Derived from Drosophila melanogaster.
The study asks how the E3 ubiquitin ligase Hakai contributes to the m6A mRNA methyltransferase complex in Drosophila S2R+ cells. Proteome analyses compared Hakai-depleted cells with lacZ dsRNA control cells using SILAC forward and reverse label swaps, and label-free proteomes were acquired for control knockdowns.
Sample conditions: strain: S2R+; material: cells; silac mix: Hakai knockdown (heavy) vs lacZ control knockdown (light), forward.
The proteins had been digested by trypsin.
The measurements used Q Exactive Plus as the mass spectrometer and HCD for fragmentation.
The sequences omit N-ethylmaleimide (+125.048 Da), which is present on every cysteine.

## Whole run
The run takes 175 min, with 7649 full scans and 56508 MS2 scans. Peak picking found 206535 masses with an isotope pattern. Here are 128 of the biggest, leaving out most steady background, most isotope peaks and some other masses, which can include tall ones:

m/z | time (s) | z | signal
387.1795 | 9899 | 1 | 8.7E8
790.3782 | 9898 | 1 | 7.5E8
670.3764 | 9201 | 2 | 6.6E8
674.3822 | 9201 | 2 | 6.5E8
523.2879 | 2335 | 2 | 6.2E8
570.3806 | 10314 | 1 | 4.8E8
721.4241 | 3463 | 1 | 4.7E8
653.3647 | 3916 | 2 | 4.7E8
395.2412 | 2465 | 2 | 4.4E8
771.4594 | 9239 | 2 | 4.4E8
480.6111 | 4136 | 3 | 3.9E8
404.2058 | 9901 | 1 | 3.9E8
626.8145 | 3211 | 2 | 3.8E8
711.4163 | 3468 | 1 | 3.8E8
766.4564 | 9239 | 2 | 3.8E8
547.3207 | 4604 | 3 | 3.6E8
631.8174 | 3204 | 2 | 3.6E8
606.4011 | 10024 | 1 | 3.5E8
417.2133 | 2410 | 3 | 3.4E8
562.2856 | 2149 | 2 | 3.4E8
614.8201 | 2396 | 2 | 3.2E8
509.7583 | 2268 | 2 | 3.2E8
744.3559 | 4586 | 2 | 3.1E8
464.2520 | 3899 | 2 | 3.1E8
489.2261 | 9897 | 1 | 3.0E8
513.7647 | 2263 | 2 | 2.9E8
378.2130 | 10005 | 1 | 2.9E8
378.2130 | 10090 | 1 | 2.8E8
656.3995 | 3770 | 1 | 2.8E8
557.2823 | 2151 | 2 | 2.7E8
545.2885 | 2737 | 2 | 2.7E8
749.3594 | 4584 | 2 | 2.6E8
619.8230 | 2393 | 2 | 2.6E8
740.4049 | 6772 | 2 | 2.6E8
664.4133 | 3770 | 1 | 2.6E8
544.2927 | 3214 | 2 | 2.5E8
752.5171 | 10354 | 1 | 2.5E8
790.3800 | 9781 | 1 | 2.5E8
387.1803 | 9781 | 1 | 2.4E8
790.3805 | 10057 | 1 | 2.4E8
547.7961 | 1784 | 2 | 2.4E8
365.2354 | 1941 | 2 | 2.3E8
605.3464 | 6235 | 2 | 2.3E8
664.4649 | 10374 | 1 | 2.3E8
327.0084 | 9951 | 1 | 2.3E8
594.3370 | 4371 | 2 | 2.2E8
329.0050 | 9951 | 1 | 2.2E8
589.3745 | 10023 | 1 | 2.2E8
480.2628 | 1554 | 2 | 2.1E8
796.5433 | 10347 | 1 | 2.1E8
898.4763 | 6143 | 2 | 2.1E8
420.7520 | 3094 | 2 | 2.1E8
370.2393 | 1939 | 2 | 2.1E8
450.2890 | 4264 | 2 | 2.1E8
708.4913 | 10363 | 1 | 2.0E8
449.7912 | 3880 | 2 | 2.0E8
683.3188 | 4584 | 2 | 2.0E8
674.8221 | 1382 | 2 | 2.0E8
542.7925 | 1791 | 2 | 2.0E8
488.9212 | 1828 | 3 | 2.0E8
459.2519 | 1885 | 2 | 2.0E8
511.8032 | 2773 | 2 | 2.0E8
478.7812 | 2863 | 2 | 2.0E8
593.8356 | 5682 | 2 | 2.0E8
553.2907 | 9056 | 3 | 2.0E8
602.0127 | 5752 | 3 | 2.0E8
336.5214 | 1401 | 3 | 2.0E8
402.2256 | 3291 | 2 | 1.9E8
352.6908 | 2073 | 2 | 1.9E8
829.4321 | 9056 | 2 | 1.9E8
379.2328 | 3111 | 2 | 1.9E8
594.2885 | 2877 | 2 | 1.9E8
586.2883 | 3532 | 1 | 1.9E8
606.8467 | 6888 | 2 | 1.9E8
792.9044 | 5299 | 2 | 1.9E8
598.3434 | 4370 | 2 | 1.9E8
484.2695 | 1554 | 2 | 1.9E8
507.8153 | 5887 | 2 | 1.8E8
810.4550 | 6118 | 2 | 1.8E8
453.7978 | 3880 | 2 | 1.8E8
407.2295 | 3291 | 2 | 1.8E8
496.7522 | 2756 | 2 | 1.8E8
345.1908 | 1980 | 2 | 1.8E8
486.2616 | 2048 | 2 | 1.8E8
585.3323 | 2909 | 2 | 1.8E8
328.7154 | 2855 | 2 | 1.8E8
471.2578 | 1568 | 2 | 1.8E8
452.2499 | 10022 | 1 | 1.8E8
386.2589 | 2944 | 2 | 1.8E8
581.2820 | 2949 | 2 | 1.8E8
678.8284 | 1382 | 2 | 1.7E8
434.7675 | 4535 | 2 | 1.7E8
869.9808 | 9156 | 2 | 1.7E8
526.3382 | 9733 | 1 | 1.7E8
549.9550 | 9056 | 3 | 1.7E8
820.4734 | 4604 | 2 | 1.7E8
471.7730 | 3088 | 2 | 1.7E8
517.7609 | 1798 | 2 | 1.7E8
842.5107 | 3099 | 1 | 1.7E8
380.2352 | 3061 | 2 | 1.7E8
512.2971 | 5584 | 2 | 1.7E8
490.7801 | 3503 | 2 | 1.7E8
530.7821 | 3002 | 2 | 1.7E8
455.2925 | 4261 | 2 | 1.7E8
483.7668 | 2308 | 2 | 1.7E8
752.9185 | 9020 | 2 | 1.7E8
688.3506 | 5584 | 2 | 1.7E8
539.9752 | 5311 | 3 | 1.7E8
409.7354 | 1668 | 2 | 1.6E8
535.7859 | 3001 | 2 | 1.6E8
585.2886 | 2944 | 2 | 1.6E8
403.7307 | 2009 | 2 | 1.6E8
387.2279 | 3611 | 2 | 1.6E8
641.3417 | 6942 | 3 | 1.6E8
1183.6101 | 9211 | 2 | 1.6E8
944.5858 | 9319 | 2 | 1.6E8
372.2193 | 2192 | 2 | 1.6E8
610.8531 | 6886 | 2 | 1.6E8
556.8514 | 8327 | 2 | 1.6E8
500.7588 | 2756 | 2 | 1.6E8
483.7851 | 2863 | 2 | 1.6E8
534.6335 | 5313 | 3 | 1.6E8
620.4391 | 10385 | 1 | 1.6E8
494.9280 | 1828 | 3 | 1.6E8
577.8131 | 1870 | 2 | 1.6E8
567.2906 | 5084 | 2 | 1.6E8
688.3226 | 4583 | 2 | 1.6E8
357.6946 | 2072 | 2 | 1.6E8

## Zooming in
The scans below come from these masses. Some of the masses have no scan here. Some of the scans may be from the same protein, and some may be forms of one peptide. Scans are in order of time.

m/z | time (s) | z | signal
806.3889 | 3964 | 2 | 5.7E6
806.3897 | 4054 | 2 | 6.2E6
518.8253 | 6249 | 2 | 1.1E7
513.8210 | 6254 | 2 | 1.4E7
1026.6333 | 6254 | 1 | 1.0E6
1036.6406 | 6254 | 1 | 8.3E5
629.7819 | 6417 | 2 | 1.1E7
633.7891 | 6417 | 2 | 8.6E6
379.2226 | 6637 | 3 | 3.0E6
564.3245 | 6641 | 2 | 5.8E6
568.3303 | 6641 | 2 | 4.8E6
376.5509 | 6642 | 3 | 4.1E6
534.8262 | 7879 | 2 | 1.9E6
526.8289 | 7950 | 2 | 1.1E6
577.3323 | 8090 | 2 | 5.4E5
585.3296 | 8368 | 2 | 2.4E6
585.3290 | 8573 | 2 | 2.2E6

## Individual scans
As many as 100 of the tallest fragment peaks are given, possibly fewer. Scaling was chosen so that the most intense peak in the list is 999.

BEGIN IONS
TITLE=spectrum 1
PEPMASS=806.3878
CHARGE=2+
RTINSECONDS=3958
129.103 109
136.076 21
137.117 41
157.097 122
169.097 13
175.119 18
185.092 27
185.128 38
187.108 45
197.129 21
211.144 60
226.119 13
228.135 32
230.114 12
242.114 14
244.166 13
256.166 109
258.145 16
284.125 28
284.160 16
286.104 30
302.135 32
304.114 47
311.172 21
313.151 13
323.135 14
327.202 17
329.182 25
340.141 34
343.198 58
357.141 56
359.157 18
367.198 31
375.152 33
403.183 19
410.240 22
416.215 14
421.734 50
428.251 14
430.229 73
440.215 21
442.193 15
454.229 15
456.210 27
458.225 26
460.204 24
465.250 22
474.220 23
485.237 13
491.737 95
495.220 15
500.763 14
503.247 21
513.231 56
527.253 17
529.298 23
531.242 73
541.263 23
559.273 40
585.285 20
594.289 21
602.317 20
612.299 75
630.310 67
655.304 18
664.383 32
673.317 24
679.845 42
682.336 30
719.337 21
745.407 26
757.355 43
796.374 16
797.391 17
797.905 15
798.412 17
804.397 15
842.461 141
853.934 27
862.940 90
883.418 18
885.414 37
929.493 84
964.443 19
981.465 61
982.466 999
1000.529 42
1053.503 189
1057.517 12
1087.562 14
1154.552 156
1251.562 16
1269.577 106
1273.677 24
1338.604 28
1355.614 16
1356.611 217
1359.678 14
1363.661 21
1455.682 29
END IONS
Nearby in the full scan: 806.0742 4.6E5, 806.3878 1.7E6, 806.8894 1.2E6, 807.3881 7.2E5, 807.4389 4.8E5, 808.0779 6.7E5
Interpretation: GVVSDTAPQCVSSAR(+10)
Reliability: 99%
Alternative assignments: none in contention
Labelled peaks:
| m/z | ion |
|---|---|
| 129.103 | a2 |
| 157.097 | b2 |
| 169.097 | int AP |
| 185.128 | y1 |
| 187.108 | int VS |
| 226.119 | int PQ |
| 256.166 | b3 |
| 284.125 | int VSD-H2O |
| 286.104 | int SDT-H2O |
| 302.135 | int VSD |
| 304.114 | int SDT |
| 343.198 | b4 |
| 375.152 | int SDTA |
| 403.183 | int VSDT |
| 430.229 | y4 |
| 440.215 | b5-H2O |
| 458.225 | b5 |
| 491.737 | y8(2+) |
| 527.253 | y9(2+) |
| 529.298 | y5 |
| 541.263 | b6-H2O |
| 559.273 | b6 |
| 602.317 | a7 |
| 612.299 | b7-H2O |
| 630.310 | b7 |
| 719.337 | y13-H2O(2+) |
| 757.355 | y6 |
| 885.414 | y7 |
| 982.466 | y8 |
| 1053.503 | y9 |
| 1154.552 | y10 |
| 1251.562 | b12-H2O |
| 1269.577 | b12 |
| 1338.604 | b13-H2O |
| 1356.611 | b13 |
| 1455.682 | y13 |

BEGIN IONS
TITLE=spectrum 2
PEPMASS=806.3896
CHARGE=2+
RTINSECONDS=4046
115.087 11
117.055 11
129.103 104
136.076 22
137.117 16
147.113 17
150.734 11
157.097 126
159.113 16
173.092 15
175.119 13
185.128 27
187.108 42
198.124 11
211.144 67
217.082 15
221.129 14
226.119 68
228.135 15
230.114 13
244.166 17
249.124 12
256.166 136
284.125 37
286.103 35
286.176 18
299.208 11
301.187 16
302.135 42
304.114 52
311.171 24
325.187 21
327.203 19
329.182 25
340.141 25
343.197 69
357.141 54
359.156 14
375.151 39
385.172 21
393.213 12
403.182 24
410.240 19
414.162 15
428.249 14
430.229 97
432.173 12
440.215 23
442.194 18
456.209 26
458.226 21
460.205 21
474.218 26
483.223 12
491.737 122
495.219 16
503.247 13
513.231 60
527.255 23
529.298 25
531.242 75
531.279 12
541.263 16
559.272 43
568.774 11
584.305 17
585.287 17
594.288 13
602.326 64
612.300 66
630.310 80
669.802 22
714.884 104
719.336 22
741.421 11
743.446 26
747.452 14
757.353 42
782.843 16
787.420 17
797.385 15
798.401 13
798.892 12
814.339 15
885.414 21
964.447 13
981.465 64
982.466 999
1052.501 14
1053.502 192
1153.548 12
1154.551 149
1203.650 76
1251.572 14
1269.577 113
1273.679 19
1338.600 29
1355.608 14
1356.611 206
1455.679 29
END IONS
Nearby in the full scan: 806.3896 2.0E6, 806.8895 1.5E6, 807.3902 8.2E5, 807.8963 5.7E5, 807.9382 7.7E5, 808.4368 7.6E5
The same precursor as scan 1. Shared peaks include scan 1's y6, y7, y8, y8(2+), y9, y9(2+), y10 and y13.
Interpretation: GVVSDTAPQCVSSAR(+10)
Reliability: 99%
Alternative assignments: none in contention
Labelled peaks:
| m/z | ion |
|---|---|
| 129.103 | a2 |
| 157.097 | b2 |
| 159.113 | int VS-CO |
| 173.092 | int TA |
| 185.128 | y1 |
| 187.108 | int VS |
| 198.124 | int PQ-CO |
| 217.082 | int DT |
| 226.119 | int PQ |
| 256.166 | b3 |
| 284.125 | int VSD-H2O |
| 286.103 | int SDT-H2O |
| 286.176 | int VVS |
| 302.135 | int VSD |
| 304.114 | int SDT |
| 325.187 | b4-H2O |
| 343.197 | b4 |
| 375.151 | int SDTA |
| 385.172 | int DTAP |
| 403.182 | int VSDT |
| 430.229 | y4 |
| 440.215 | b5-H2O |
| 458.226 | b5 |
| 483.223 | y8-NH3(2+) |
| 491.737 | y8(2+) |
| 527.255 | y9(2+) |
| 529.298 | y5 |
| 531.279 | a6 |
| 541.263 | b6-H2O |
| 559.272 | b6 |
| 568.774 | y10-H2O(2+) |
| 612.300 | b7-H2O |
| 630.310 | b7 |
| 669.802 | y12-H2O(2+) |
| 719.336 | y13-H2O(2+) |
| 757.353 | y6 |
| 797.385 | parent-H2O(2+) |
| 885.414 | y7 |
| 964.447 | y8-H2O |
| 982.466 | y8 |
| 1053.502 | y9 |
| 1154.551 | y10 |
| 1251.572 | b12-H2O |
| 1269.577 | b12 |
| 1338.600 | b13-H2O |
| 1356.611 | b13 |
| 1455.679 | y13 |

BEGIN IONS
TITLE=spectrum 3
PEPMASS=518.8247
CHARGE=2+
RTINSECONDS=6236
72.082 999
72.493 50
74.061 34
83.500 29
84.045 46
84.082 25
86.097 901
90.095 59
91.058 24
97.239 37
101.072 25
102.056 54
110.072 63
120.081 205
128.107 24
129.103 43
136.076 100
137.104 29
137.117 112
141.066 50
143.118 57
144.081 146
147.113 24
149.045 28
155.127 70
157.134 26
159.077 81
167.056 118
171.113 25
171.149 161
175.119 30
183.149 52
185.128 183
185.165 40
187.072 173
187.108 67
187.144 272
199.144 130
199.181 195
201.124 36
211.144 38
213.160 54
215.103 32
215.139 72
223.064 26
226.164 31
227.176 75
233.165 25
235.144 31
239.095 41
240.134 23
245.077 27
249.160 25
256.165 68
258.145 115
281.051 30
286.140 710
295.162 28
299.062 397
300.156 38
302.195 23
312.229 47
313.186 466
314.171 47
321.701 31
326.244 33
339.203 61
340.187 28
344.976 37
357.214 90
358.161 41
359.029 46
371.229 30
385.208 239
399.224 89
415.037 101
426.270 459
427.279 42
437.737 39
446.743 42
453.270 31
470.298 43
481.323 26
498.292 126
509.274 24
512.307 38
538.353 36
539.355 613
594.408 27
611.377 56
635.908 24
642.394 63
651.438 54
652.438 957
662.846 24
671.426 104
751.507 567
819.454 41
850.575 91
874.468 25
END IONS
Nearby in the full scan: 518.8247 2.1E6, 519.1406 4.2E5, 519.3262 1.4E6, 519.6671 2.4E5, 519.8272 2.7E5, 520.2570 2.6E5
Interpretation: ADVVLLLGAR(+10)
Reliability: 99%
Alternative assignments: none in contention
Labelled peaks:
| m/z | ion |
|---|---|
| 72.082 | Imm-V |
| 86.097 | Imm-L/I |
| 143.118 | int LG-CO |
| 159.077 | a2 |
| 171.113 | int LG |
| 171.149 | int VV-CO |
| 185.128 | y1 |
| 185.165 | int VL-CO |
| 187.072 | b2 |
| 187.108 | int DV-CO |
| 199.144 | int VV |
| 199.181 | int LL-CO |
| 213.160 | int VL |
| 215.103 | int DV |
| 227.176 | int LL |
| 256.165 | y2 |
| 258.145 | a3 |
| 286.140 | b3 |
| 312.229 | int VVL |
| 313.186 | y3 |
| 314.171 | int DVV |
| 326.244 | int VLL |
| 357.214 | a4 |
| 385.208 | b4 |
| 426.270 | y4 |
| 470.298 | a5 |
| 498.292 | b5 |
| 539.355 | y5 |
| 611.377 | b6 |
| 652.438 | y6 |
| 751.507 | y7 |
| 850.575 | y8 |

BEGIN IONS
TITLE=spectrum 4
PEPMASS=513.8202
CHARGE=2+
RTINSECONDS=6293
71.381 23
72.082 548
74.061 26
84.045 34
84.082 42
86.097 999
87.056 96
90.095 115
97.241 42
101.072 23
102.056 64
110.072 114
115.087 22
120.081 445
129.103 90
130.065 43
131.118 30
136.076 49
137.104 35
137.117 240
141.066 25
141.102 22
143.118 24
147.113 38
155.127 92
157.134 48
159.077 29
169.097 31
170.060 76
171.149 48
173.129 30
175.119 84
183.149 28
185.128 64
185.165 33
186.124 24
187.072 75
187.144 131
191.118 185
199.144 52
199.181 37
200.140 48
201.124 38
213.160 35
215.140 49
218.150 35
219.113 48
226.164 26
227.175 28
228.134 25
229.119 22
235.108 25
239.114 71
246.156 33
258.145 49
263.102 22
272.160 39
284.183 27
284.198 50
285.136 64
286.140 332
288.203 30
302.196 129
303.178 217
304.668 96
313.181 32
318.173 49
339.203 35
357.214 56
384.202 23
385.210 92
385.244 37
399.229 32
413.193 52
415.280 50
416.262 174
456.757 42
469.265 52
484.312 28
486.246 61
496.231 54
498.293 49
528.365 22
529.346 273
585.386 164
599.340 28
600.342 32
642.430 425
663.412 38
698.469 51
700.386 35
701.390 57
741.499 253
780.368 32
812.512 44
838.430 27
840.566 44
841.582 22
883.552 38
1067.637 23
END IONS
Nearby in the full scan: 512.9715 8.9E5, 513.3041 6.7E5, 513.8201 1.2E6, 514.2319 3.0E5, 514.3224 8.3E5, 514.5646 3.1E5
Compared with scan 3, this peptide measures about 10.01 Da lighter. Recurring here: that scan's b2, b3, b4 and b5. Moved by the same mass: scan 3's y1 to 175.119, y2 to 246.156, y3 to 303.178, y4 to 416.262, y5 to 529.346.
Interpretation: ADVVLLLGAR
Reliability: 99%
Alternative assignments: none in contention
Labelled peaks:
| m/z | ion |
|---|---|
| 72.082 | Imm-V |
| 86.097 | Imm-L/I |
| 159.077 | a2 |
| 171.149 | int VV-CO |
| 175.119 | y1 |
| 185.165 | int VL-CO |
| 187.072 | b2 |
| 199.144 | int VV |
| 199.181 | int LL-CO |
| 213.160 | int VL |
| 227.175 | int LL |
| 246.156 | y2 |
| 258.145 | a3 |
| 284.198 | int LLG |
| 286.140 | b3 |
| 303.178 | y3 |
| 357.214 | a4 |
| 385.210 | b4 |
| 416.262 | y4 |
| 498.293 | b5 |
| 529.346 | y5 |
| 642.430 | y6 |
| 741.499 | y7 |
| 840.566 | y8 |

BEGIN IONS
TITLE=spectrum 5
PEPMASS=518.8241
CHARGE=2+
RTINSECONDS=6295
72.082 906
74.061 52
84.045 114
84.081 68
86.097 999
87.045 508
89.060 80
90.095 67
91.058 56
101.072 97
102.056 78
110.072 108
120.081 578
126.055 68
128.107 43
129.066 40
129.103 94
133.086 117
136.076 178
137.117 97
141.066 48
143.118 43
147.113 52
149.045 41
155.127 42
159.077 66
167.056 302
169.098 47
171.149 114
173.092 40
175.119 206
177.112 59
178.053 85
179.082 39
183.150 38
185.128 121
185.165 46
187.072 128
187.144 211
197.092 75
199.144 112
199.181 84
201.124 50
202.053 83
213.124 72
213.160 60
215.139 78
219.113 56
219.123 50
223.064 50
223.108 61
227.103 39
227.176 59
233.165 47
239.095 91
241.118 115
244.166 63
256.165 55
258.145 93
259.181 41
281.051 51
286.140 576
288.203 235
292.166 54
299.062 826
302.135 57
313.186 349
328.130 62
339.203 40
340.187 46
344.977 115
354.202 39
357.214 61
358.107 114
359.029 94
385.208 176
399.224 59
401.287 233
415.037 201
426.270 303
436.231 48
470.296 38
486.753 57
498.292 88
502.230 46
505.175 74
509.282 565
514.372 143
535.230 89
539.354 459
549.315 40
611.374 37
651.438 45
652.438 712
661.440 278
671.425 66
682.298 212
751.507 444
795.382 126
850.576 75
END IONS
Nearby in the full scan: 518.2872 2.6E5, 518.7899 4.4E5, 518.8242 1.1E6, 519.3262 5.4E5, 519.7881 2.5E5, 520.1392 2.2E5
Same precursor as scan 3. Shared peaks include scan 3's y1, y2, y3, y4, y5, y6, y7 and y8.
Interpretation: ADVVLLLGAR(+10)
Reliability: 99%
Alternative assignments: none in contention
Labelled peaks:
| m/z | ion |
|---|---|
| 72.082 | Imm-V |
| 86.097 | Imm-L/I |
| 159.077 | a2 |
| 185.128 | y1 |
| 187.072 | b2 |
| 256.165 | y2 |
| 258.145 | a3 |
| 286.140 | b3 |
| 313.186 | y3 |
| 357.214 | a4 |
| 385.208 | b4 |
| 426.270 | y4 |
| 470.296 | a5 |
| 498.292 | b5 |
| 539.354 | y5 |
| 611.374 | b6 |
| 652.438 | y6 |
| 751.507 | y7 |
| 850.576 | y8 |

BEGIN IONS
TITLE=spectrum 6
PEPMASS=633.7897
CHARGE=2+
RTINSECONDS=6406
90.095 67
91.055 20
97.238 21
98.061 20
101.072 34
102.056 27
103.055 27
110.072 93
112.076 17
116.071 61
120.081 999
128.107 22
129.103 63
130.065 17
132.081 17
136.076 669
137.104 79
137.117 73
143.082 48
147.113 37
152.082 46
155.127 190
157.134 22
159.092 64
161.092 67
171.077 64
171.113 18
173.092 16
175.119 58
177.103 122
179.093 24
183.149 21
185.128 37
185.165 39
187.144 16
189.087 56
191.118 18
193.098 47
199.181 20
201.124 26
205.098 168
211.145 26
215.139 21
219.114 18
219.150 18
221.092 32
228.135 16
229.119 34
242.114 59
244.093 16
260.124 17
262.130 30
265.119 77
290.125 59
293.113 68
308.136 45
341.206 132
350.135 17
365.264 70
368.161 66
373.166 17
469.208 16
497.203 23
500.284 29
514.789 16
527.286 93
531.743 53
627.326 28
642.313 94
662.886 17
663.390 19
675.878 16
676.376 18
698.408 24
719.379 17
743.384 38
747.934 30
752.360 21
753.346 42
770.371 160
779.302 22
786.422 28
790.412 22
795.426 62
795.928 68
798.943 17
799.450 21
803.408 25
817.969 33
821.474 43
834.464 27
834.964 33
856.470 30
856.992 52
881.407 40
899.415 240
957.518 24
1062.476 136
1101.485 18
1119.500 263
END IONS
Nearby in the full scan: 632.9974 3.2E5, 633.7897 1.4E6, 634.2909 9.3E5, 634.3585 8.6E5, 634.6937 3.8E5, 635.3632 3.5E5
Interpretation: FGYEQDWWK(+8)
Reliability: 99%
Alternative assignments: none in contention
Labelled peaks:
| m/z | ion |
|---|---|
| 101.072 | Imm-Q |
| 102.056 | Imm-E |
| 120.081 | Imm-F |
| 136.076 | Imm-Y |
| 137.117 | y1-H2O |
| 155.127 | y1 |
| 159.092 | Imm-W |
| 177.103 | a2 |
| 193.098 | int GY-CO |
| 205.098 | b2 |
| 221.092 | int GY |
| 244.093 | int QD |
| 265.119 | int YE-CO |
| 293.113 | int YE |
| 341.206 | y2 |
| 350.135 | int GYE |
| 368.161 | b3 |
| 373.166 | int WW |
| 469.208 | a4 |
| 497.203 | b4 |
| 527.286 | y3 |
| 531.743 | y7(2+) |
| 642.313 | y4 |
| 752.360 | y5-H2O |
| 753.346 | y5-NH3 |
| 770.371 | y5 |
| 881.407 | y6-H2O |
| 899.415 | y6 |
| 1062.476 | y7 |
| 1101.485 | y8-H2O |
| 1119.500 | y8 |

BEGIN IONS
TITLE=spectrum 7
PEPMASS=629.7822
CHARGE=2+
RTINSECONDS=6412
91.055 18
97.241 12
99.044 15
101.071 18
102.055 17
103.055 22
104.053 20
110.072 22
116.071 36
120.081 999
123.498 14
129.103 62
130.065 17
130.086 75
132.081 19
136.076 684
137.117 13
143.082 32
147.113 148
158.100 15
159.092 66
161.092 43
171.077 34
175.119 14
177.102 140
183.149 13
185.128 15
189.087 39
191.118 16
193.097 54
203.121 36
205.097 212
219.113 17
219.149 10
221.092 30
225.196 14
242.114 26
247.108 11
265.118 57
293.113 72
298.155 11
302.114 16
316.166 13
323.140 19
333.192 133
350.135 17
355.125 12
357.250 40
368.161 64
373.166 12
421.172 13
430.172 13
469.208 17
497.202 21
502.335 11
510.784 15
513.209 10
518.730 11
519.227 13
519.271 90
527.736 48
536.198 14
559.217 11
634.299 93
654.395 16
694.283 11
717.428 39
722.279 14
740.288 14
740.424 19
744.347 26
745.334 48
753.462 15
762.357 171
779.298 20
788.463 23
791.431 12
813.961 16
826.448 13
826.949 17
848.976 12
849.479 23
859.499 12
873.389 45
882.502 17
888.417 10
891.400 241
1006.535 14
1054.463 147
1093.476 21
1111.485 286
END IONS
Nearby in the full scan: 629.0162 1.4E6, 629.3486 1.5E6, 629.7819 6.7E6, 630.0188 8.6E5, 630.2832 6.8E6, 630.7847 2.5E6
Against scan 6, the neutral mass is about 8.02 Da lighter. The peaks in common include scan 6's b2, b3 and b4. Moved by the same mass: scan 6's y1 to 147.113, y2 to 333.192, y3 to 519.271, y4 to 634.299, y5 to 762.357.
Interpretation: FGYEQDWWK
Reliability: 99%
Alternative assignments: none in contention
Labelled peaks:
| m/z | ion |
|---|---|
| 101.071 | Imm-Q |
| 102.055 | Imm-E |
| 120.081 | Imm-F |
| 129.103 | y1-H2O |
| 130.086 | y1-NH3 |
| 136.076 | Imm-Y |
| 147.113 | y1 |
| 159.092 | Imm-W |
| 177.102 | a2 |
| 193.097 | int GY-CO |
| 205.097 | b2 |
| 221.092 | int GY |
| 265.118 | int YE-CO |
| 293.113 | int YE |
| 302.114 | int DW |
| 316.166 | y2-NH3 |
| 333.192 | y2 |
| 350.135 | int GYE |
| 368.161 | b3 |
| 373.166 | y5-NH3(2+) |
| 421.172 | int YEQ |
| 430.172 | int QDW |
| 469.208 | a4 |
| 497.202 | b4 |
| 518.730 | y7-H2O(2+) |
| 519.227 | y7-NH3(2+) |
| 519.271 | y3 |
| 527.736 | y7(2+) |
| 536.198 | int YEQD |
| 559.217 | int EQDW |
| 634.299 | y4 |
| 722.279 | b6-H2O |
| 740.288 | b6 |
| 744.347 | y5-H2O |
| 745.334 | y5-NH3 |
| 762.357 | y5 |
| 873.389 | y6-H2O |
| 891.400 | y6 |
| 1054.463 | y7 |
| 1093.476 | y8-H2O |
| 1111.485 | y8 |

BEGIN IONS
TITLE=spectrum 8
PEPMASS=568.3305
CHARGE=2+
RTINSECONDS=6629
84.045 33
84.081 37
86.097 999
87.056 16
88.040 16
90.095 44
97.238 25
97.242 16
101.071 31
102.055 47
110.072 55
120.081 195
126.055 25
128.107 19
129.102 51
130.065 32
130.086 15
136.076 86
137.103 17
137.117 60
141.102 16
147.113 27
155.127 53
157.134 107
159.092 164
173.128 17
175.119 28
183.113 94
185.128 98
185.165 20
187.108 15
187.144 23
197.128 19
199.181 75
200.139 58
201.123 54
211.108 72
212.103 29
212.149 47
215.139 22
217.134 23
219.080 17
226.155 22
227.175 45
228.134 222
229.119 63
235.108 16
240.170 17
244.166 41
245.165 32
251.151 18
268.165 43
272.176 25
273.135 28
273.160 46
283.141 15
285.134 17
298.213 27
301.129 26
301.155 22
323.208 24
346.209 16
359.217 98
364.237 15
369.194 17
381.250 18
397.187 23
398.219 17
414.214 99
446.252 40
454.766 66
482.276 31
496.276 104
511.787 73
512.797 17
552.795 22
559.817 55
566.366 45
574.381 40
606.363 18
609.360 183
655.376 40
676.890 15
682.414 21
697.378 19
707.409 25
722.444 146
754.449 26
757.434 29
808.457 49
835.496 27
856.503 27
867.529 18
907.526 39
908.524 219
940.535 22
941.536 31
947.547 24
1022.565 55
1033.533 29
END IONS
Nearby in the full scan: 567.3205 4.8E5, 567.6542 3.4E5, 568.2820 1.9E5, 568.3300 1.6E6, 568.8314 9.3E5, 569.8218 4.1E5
Interpretation: LNWILHFGK(+8)
Reliability: 99%
Alternative assignments: none in contention
Labelled peaks:
| m/z | ion |
|---|---|
| 86.097 | Imm-L/I |
| 87.056 | Imm-N |
| 110.072 | Imm-H |
| 120.081 | Imm-F |
| 137.117 | y1-H2O |
| 155.127 | y1 |
| 159.092 | Imm-W |
| 199.181 | int IL-CO |
| 200.139 | a2 |
| 211.108 | b2-NH3 |
| 212.149 | y2 |
| 227.175 | int IL |
| 228.134 | b2 |
| 251.151 | int LH |
| 273.135 | int NW-CO |
| 285.134 | int HF |
| 301.129 | int NW |
| 359.217 | y3 |
| 364.237 | int ILH |
| 397.187 | b3-NH3 |
| 398.219 | int LHF |
| 414.214 | b3 |
| 446.252 | y7-NH3(2+) |
| 454.766 | y7(2+) |
| 496.276 | y4 |
| 511.787 | y8(2+) |
| 559.817 | parent-NH3(2+) |
| 609.360 | y5 |
| 722.444 | y6 |
| 908.524 | y7 |
| 1022.565 | y8 |

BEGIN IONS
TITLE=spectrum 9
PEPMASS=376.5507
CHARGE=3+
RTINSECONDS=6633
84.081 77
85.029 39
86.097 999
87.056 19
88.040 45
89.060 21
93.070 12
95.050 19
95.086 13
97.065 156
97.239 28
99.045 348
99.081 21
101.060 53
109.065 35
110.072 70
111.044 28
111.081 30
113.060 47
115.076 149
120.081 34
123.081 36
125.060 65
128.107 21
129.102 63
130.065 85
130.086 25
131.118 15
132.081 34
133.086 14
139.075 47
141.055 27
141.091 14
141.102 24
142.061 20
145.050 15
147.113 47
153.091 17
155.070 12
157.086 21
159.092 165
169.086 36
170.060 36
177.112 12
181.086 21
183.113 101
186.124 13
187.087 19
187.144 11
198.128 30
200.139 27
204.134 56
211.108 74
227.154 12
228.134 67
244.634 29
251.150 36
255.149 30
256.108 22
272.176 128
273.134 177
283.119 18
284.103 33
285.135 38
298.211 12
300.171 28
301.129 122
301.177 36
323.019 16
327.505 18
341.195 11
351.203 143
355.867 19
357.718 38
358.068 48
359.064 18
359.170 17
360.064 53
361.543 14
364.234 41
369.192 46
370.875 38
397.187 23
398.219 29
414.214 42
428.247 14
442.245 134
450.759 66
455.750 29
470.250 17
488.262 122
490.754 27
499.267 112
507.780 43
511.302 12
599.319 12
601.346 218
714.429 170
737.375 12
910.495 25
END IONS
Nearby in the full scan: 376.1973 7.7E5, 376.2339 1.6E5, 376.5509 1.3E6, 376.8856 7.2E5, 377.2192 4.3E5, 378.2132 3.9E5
Against scan 8, this peptide measures about 8.02 Da lighter. The peaks in common include that scan's b2 and b3. Moved by the same mass: scan 8's y1 to 147.113, y2 to 204.134, y3 to 351.203, y4 to 488.262, y5 to 601.346.
Interpretation: LNWILHFGK
Reliability: 99%
Alternative assignments: none in contention
Labelled peaks:
| m/z | ion |
|---|---|
| 84.081 | Imm-K-NH3 |
| 86.097 | Imm-L/I |
| 87.056 | Imm-N |
| 110.072 | Imm-H |
| 120.081 | Imm-F |
| 129.102 | y1-H2O |
| 130.086 | y1-NH3 |
| 147.113 | y1 |
| 159.092 | Imm-W |
| 186.124 | y2-H2O |
| 200.139 | a2 |
| 204.134 | y2 |
| 211.108 | b2-NH3 |
| 228.134 | b2 |
| 244.634 | y4(2+) |
| 251.150 | int LH |
| 272.176 | int WI-CO |
| 273.134 | int NW-CO |
| 285.135 | int HF |
| 300.171 | int WI |
| 301.129 | int NW |
| 301.177 | y5(2+) |
| 351.203 | y3 |
| 357.718 | y6(2+) |
| 364.234 | int ILH |
| 370.875 | parent-NH3(3+) |
| 397.187 | b3-NH3 |
| 398.219 | int LHF |
| 414.214 | b3 |
| 442.245 | y7-NH3(2+) |
| 450.759 | y7(2+) |
| 470.250 | y4-H2O |
| 488.262 | y4 |
| 499.267 | y8-NH3(2+) |
| 507.780 | y8(2+) |
| 511.302 | int ILHF |
| 601.346 | y5 |
| 714.429 | y6 |

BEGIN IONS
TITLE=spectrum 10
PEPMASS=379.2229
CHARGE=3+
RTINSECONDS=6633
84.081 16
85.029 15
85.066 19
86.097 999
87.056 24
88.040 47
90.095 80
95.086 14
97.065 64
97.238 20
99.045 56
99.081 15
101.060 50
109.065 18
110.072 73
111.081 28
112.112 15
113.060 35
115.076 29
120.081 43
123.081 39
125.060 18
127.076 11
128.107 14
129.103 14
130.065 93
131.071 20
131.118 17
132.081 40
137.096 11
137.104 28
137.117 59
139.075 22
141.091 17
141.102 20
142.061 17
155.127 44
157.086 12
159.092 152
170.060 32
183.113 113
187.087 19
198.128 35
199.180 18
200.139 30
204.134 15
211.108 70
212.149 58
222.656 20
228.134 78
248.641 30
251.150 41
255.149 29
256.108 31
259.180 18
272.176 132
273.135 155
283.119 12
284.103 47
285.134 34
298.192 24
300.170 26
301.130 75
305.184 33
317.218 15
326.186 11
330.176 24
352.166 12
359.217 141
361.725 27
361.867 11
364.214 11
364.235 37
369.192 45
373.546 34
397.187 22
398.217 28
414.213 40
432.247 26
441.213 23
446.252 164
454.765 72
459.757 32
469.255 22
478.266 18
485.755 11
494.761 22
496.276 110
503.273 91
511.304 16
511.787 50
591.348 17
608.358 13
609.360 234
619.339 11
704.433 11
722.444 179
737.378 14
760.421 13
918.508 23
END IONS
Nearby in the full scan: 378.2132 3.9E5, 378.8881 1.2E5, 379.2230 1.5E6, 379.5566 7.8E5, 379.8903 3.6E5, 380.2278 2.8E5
Same neutral mass as scan 8, at another charge and at about the same time. Recurring here: scan 8's y1, y2, y3, y4, y5, y6, y7(2+) and y8(2+).
Interpretation: LNWILHFGK(+8)
Reliability: 99%
Alternative assignments: none in contention
Labelled peaks:
| m/z | ion |
|---|---|
| 86.097 | Imm-L/I |
| 87.056 | Imm-N |
| 110.072 | Imm-H |
| 120.081 | Imm-F |
| 137.117 | y1-H2O |
| 155.127 | y1 |
| 159.092 | Imm-W |
| 200.139 | a2 |
| 211.108 | b2-NH3 |
| 212.149 | y2 |
| 228.134 | b2 |
| 248.641 | y4(2+) |
| 251.150 | int LH |
| 272.176 | int WI-CO |
| 273.135 | int NW-CO |
| 285.134 | int HF |
| 300.170 | int WI |
| 301.130 | int NW |
| 305.184 | y5(2+) |
| 359.217 | y3 |
| 361.725 | y6(2+) |
| 364.235 | int ILH |
| 373.546 | parent-NH3(3+) |
| 397.187 | b3-NH3 |
| 398.217 | int LHF |
| 414.213 | b3 |
| 446.252 | y7-NH3(2+) |
| 454.765 | y7(2+) |
| 478.266 | y4-H2O |
| 496.276 | y4 |
| 503.273 | y8-NH3(2+) |
| 511.304 | int ILHF |
| 511.787 | y8(2+) |
| 609.360 | y5 |
| 722.444 | y6 |
| 760.421 | b6-NH3 |

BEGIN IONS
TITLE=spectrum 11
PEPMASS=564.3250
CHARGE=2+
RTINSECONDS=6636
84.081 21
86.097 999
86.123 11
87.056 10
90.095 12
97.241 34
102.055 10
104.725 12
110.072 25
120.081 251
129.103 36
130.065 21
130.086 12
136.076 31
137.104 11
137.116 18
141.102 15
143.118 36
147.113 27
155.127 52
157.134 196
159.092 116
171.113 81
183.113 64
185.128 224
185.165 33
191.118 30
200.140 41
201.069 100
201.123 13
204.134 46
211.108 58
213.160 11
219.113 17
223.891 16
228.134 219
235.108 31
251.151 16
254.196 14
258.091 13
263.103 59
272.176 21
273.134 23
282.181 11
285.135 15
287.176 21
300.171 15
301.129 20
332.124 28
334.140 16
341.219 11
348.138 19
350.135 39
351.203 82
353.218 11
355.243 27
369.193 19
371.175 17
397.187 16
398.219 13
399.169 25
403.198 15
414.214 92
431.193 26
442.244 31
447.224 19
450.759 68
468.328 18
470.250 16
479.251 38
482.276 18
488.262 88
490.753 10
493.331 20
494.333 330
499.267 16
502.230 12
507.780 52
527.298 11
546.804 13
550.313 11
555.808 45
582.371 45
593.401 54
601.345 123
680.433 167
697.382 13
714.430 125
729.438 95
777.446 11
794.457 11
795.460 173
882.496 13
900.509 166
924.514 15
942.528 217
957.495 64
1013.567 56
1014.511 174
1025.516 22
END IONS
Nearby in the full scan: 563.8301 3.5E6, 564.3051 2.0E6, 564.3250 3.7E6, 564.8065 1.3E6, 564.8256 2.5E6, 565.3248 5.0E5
The same neutral mass as scan 9, at another charge and at about the same time. Recurring here: scan 9's y1, y2, y3, y4, y5, y6, y7(2+) and y8(2+).
Interpretation: LNWILHFGK
Reliability: 99%
Alternative assignments: none in contention
Labelled peaks:
| m/z | ion |
|---|---|
| 84.081 | Imm-K-NH3 |
| 86.097 | Imm-L/I |
| 87.056 | Imm-N |
| 110.072 | Imm-H |
| 120.081 | Imm-F |
| 129.103 | y1-H2O |
| 130.086 | y1-NH3 |
| 147.113 | y1 |
| 159.092 | Imm-W |
| 200.140 | a2 |
| 204.134 | y2 |
| 211.108 | b2-NH3 |
| 228.134 | b2 |
| 251.151 | int LH |
| 272.176 | int WI-CO |
| 273.134 | int NW-CO |
| 285.135 | int HF |
| 300.171 | int WI |
| 301.129 | int NW |
| 351.203 | y3 |
| 397.187 | b3-NH3 |
| 398.219 | int LHF |
| 414.214 | b3 |
| 442.244 | y7-NH3(2+) |
| 450.759 | y7(2+) |
| 470.250 | y4-H2O |
| 488.262 | y4 |
| 499.267 | y8-NH3(2+) |
| 507.780 | y8(2+) |
| 527.298 | b4 |
| 550.313 | int WILH |
| 555.808 | parent-NH3(2+) |
| 601.345 | y5 |
| 714.430 | y6 |
| 777.446 | b6 |
| 900.509 | y7 |
| 924.514 | b7 |

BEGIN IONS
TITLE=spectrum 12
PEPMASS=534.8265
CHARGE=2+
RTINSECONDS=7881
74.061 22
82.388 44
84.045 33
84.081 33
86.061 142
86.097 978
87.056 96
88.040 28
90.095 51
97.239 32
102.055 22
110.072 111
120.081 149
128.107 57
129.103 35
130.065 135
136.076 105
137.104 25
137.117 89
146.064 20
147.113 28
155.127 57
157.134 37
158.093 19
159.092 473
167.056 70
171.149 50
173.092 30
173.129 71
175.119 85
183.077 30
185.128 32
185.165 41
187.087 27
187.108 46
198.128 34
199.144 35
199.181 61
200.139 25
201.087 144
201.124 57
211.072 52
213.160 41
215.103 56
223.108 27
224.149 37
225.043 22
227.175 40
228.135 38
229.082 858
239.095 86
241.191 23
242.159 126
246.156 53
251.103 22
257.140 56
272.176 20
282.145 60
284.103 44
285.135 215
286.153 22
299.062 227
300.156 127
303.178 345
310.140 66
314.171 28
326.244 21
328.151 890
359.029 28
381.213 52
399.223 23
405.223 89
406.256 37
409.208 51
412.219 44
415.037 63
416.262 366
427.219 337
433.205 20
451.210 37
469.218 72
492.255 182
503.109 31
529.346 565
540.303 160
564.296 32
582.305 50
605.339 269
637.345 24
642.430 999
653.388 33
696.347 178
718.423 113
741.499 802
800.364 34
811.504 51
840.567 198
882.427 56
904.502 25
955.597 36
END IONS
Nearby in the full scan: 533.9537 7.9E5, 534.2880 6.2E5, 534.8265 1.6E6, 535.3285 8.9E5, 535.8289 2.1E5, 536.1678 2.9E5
Against scan 4, the neutral mass is about 42.01 Da heavier. Recurring here: that scan's y1, y2, y3, y4, y5, y6, y7 and y8. Moved by the same mass: scan 4's b2 to 229.082, b3 to 328.151, b4 to 427.219, b5 to 540.303.
Interpretation: (ac)-ADVVLLLGAR
Reliability: 75%
Alternative assignments: none in contention
Labelled peaks:
| m/z | ion |
|---|---|
| 86.061 | a1 |
| 86.097 | Imm-L/I |
| 88.040 | Imm-D |
| 158.093 | y1-NH3 |
| 171.149 | int VV-CO |
| 175.119 | y1 |
| 185.165 | int VL-CO |
| 187.108 | int DV-CO |
| 199.144 | int VV |
| 199.181 | int LL-CO |
| 201.087 | a2 |
| 211.072 | b2-H2O |
| 213.160 | int VL |
| 215.103 | int DV |
| 227.175 | int LL |
| 229.082 | b2 |
| 246.156 | y2 |
| 286.153 | y3-NH3 |
| 300.156 | a3 |
| 303.178 | y3 |
| 310.140 | b3-H2O |
| 314.171 | int DVV |
| 326.244 | int VLL |
| 328.151 | b3 |
| 399.223 | a4 |
| 409.208 | b4-H2O |
| 416.262 | y4 |
| 427.219 | b4 |
| 529.346 | y5 |
| 540.303 | b5 |
| 642.430 | y6 |
| 653.388 | b6 |
| 741.499 | y7 |
| 840.567 | y8 |
| 955.597 | y9 |

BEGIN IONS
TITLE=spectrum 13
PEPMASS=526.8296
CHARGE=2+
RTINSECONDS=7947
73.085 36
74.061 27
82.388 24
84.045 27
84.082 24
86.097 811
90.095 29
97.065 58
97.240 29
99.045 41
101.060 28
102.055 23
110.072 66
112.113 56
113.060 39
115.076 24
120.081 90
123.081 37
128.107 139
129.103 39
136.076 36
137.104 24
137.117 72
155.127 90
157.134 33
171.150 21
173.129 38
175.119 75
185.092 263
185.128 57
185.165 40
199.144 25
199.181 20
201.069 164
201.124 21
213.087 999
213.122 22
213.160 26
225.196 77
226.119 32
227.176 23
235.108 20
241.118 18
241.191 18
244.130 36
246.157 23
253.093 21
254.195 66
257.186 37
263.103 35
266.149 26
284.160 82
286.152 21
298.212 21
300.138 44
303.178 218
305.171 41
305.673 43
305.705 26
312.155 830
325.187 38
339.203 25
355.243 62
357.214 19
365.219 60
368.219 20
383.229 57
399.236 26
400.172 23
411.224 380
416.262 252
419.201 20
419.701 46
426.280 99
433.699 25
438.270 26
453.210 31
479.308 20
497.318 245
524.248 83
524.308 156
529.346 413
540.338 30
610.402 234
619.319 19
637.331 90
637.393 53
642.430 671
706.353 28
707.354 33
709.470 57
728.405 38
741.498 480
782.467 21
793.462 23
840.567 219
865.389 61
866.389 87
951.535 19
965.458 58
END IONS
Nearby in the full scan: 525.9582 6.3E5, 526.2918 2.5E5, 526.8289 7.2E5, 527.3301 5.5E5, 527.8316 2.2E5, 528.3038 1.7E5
Against scan 4, the neutral mass is about 26.02 Da heavier. Shared peaks include that scan's y1, y2, y3, y4, y5, y6, y7 and y8. Shifted by that mass: that scan's b2 to 213.087, b3 to 312.155, b4 to 411.224, b5 to 524.308.
Interpretation: (+26)-ADVVLLLGAR
Reliability: 90%
Alternative assignments: none in contention
Labelled peaks:
| m/z | ion |
|---|---|
| 86.097 | Imm-L/I |
| 171.150 | int VV-CO |
| 175.119 | y1 |
| 185.092 | a2 |
| 185.165 | int VL-CO |
| 199.144 | int VV |
| 199.181 | int LL-CO |
| 213.087 | b2 |
| 213.160 | int VL |
| 227.176 | int LL |
| 246.157 | y2 |
| 284.160 | a3 |
| 286.152 | y3-NH3 |
| 303.178 | y3 |
| 312.155 | b3 |
| 383.229 | a4 |
| 399.236 | y4-NH3 |
| 411.224 | b4 |
| 416.262 | y4 |
| 524.308 | b5 |
| 529.346 | y5 |
| 637.393 | b6 |
| 642.430 | y6 |
| 741.498 | y7 |
| 840.567 | y8 |

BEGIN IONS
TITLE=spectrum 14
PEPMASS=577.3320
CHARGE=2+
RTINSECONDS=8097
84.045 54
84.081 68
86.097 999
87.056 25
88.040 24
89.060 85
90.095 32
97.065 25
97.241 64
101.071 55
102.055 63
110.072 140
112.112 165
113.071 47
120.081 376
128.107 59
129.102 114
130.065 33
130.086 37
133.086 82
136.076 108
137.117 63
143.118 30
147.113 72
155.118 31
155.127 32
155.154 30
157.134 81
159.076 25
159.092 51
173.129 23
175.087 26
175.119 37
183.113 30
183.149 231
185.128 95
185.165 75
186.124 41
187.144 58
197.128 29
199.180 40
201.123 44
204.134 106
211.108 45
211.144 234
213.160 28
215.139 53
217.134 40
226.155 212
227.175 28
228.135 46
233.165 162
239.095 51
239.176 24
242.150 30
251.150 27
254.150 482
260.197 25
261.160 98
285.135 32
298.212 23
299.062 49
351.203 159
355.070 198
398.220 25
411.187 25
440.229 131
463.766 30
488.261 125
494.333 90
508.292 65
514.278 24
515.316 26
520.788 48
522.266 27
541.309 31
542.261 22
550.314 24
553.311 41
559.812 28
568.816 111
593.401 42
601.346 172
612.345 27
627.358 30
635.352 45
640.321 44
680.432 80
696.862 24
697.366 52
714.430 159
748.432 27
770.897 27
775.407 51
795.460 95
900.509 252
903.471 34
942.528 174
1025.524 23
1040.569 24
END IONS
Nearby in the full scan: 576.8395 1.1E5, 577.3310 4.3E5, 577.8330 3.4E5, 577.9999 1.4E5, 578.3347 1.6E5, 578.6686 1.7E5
Interpretation: unidentified

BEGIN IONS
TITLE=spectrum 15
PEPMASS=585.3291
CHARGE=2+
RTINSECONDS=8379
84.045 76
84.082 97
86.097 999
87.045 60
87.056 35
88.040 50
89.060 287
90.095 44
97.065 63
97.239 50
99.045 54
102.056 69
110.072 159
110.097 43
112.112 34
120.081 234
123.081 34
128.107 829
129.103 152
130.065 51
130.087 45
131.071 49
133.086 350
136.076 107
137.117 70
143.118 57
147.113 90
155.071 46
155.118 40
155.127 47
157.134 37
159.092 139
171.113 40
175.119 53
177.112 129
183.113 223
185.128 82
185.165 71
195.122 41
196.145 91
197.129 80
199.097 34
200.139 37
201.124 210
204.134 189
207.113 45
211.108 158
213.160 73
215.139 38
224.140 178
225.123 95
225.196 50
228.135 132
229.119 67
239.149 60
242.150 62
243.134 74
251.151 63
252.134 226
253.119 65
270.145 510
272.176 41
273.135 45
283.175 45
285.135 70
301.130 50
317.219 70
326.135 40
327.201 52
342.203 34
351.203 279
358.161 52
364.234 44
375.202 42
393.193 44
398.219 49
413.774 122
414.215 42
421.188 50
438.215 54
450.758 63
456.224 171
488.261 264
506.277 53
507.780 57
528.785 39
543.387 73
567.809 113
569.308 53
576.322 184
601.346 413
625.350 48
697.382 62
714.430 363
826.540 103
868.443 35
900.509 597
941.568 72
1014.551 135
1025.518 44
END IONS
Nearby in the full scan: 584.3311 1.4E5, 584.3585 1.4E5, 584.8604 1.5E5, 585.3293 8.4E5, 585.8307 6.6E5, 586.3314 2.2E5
Against scan 11, the neutral mass is about 42.01 Da heavier. Recurring here: scan 11's y2, y3, y4, y5, y6, y7, y7(2+) and y8(2+). Shifted by that mass: that scan's b2 to 270.145, b3 to 456.224, b4 to 569.308.
Interpretation: (ac)-LNWILHFGK
Reliability: 65%
Alternative assignments: none in contention
Labelled peaks:
| m/z | ion |
|---|---|
| 84.082 | Imm-K-NH3 |
| 86.097 | Imm-L/I |
| 87.056 | Imm-N |
| 110.072 | Imm-H |
| 120.081 | Imm-F |
| 128.107 | a1 |
| 129.103 | y1-H2O |
| 130.087 | y1-NH3 |
| 147.113 | y1 |
| 159.092 | Imm-W |
| 204.134 | y2 |
| 242.150 | a2 |
| 251.151 | int LH |
| 252.134 | b2-H2O |
| 253.119 | b2-NH3 |
| 270.145 | b2 |
| 273.135 | int NW-CO |
| 285.135 | int HF |
| 301.130 | int NW |
| 351.203 | y3 |
| 364.234 | int ILH |
| 398.219 | int LHF |
| 414.215 | int NWI |
| 438.215 | b3-H2O |
| 450.758 | y7(2+) |
| 456.224 | b3 |
| 488.261 | y4 |
| 507.780 | y8(2+) |
| 569.308 | b4 |
| 576.322 | parent-H2O(2+) |
| 601.346 | y5 |
| 714.430 | y6 |
| 900.509 | y7 |
| 1014.551 | y8 |

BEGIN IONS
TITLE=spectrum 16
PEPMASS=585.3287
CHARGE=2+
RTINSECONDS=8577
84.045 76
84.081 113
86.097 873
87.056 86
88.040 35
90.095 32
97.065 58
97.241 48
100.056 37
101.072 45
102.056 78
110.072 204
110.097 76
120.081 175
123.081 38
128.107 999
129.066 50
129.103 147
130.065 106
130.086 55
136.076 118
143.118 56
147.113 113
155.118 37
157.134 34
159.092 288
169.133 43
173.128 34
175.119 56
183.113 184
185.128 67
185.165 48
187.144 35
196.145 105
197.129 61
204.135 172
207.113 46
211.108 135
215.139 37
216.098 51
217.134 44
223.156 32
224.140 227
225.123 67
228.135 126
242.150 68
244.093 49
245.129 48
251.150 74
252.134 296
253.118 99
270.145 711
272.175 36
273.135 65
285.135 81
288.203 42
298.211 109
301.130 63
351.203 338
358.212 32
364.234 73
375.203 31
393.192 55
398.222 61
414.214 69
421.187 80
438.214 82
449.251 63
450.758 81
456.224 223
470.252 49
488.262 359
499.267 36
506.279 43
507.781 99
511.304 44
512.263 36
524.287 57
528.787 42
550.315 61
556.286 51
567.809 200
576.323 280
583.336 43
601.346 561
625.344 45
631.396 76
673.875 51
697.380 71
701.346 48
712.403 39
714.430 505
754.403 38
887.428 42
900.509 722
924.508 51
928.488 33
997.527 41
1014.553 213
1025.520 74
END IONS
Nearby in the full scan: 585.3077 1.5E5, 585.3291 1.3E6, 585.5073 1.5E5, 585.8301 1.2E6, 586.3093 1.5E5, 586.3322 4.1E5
Compared with scan 11, this peptide measures about 42.01 Da heavier. The peaks in common include that scan's y2, y3, y4, y5, y6, y7, y7(2+) and y8(2+). Shifted by that mass: scan 11's b2 to 270.145, b3 to 456.224.
Interpretation: (ac)-LNWILHFGK
Reliability: 75%
Alternative assignments: none in contention
Labelled peaks:
| m/z | ion |
|---|---|
| 84.081 | Imm-K-NH3 |
| 86.097 | Imm-L/I |
| 87.056 | Imm-N |
| 110.072 | Imm-H |
| 120.081 | Imm-F |
| 128.107 | a1 |
| 129.103 | y1-H2O |
| 130.086 | y1-NH3 |
| 147.113 | y1 |
| 159.092 | Imm-W |
| 204.135 | y2 |
| 223.156 | int LH-CO |
| 242.150 | a2 |
| 251.150 | int LH |
| 252.134 | b2-H2O |
| 253.118 | b2-NH3 |
| 270.145 | b2 |
| 273.135 | int NW-CO |
| 285.135 | int HF |
| 301.130 | int NW |
| 351.203 | y3 |
| 364.234 | int ILH |
| 398.222 | int LHF |
| 414.214 | int NWI |
| 438.214 | b3-H2O |
| 450.758 | y7(2+) |
| 456.224 | b3 |
| 470.252 | y4-H2O |
| 488.262 | y4 |
| 499.267 | y8-NH3(2+) |
| 507.781 | y8(2+) |
| 511.304 | int ILHF |
| 550.315 | int WILH |
| 576.323 | parent-H2O(2+) |
| 601.346 | y5 |
| 714.430 | y6 |
| 900.509 | y7 |
| 997.527 | y8-NH3 |
| 1014.553 | y8 |

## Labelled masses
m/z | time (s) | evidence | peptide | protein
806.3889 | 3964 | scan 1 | GVVSDTAPQCVSSAR(+10) | Hacl
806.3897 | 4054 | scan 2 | GVVSDTAPQCVSSAR(+10) | Hacl
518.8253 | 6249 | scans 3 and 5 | ADVVLLLGAR(+10) | Hacl
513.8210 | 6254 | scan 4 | ADVVLLLGAR | Hacl
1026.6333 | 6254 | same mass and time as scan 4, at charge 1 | ADVVLLLGAR | Hacl
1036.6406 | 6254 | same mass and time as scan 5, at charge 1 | ADVVLLLGAR(+10) | Hacl
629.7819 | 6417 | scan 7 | FGYEQDWWK | Hacl
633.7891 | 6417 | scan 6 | FGYEQDWWK(+8) | Hacl
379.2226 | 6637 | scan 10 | LNWILHFGK(+8) | Hacl
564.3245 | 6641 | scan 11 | LNWILHFGK | Hacl
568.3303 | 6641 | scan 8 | LNWILHFGK(+8) | Hacl
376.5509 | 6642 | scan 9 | LNWILHFGK | Hacl
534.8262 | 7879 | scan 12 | (ac)-ADVVLLLGAR (uncertain) | Hacl, if the peptide is right
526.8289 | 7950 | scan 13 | (+26)-ADVVLLLGAR | Hacl
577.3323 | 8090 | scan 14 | not assigned | -
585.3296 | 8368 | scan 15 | (ac)-LNWILHFGK (uncertain) | Hacl, if the peptide is right
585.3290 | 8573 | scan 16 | (ac)-LNWILHFGK (uncertain) | Hacl, if the peptide is right

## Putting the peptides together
- Scans 1, 2, 3, 4, 5, 6, 7, 8, 9, 10, 11 and 13: 4 peptides of 2-hydroxyacyl-CoA lyase (Hacl, Q7K3B7). These scans cover residues 242-256, 263-281 and 333-341 of its 568 residues. Scans 12, 15 and 16 may belong here too.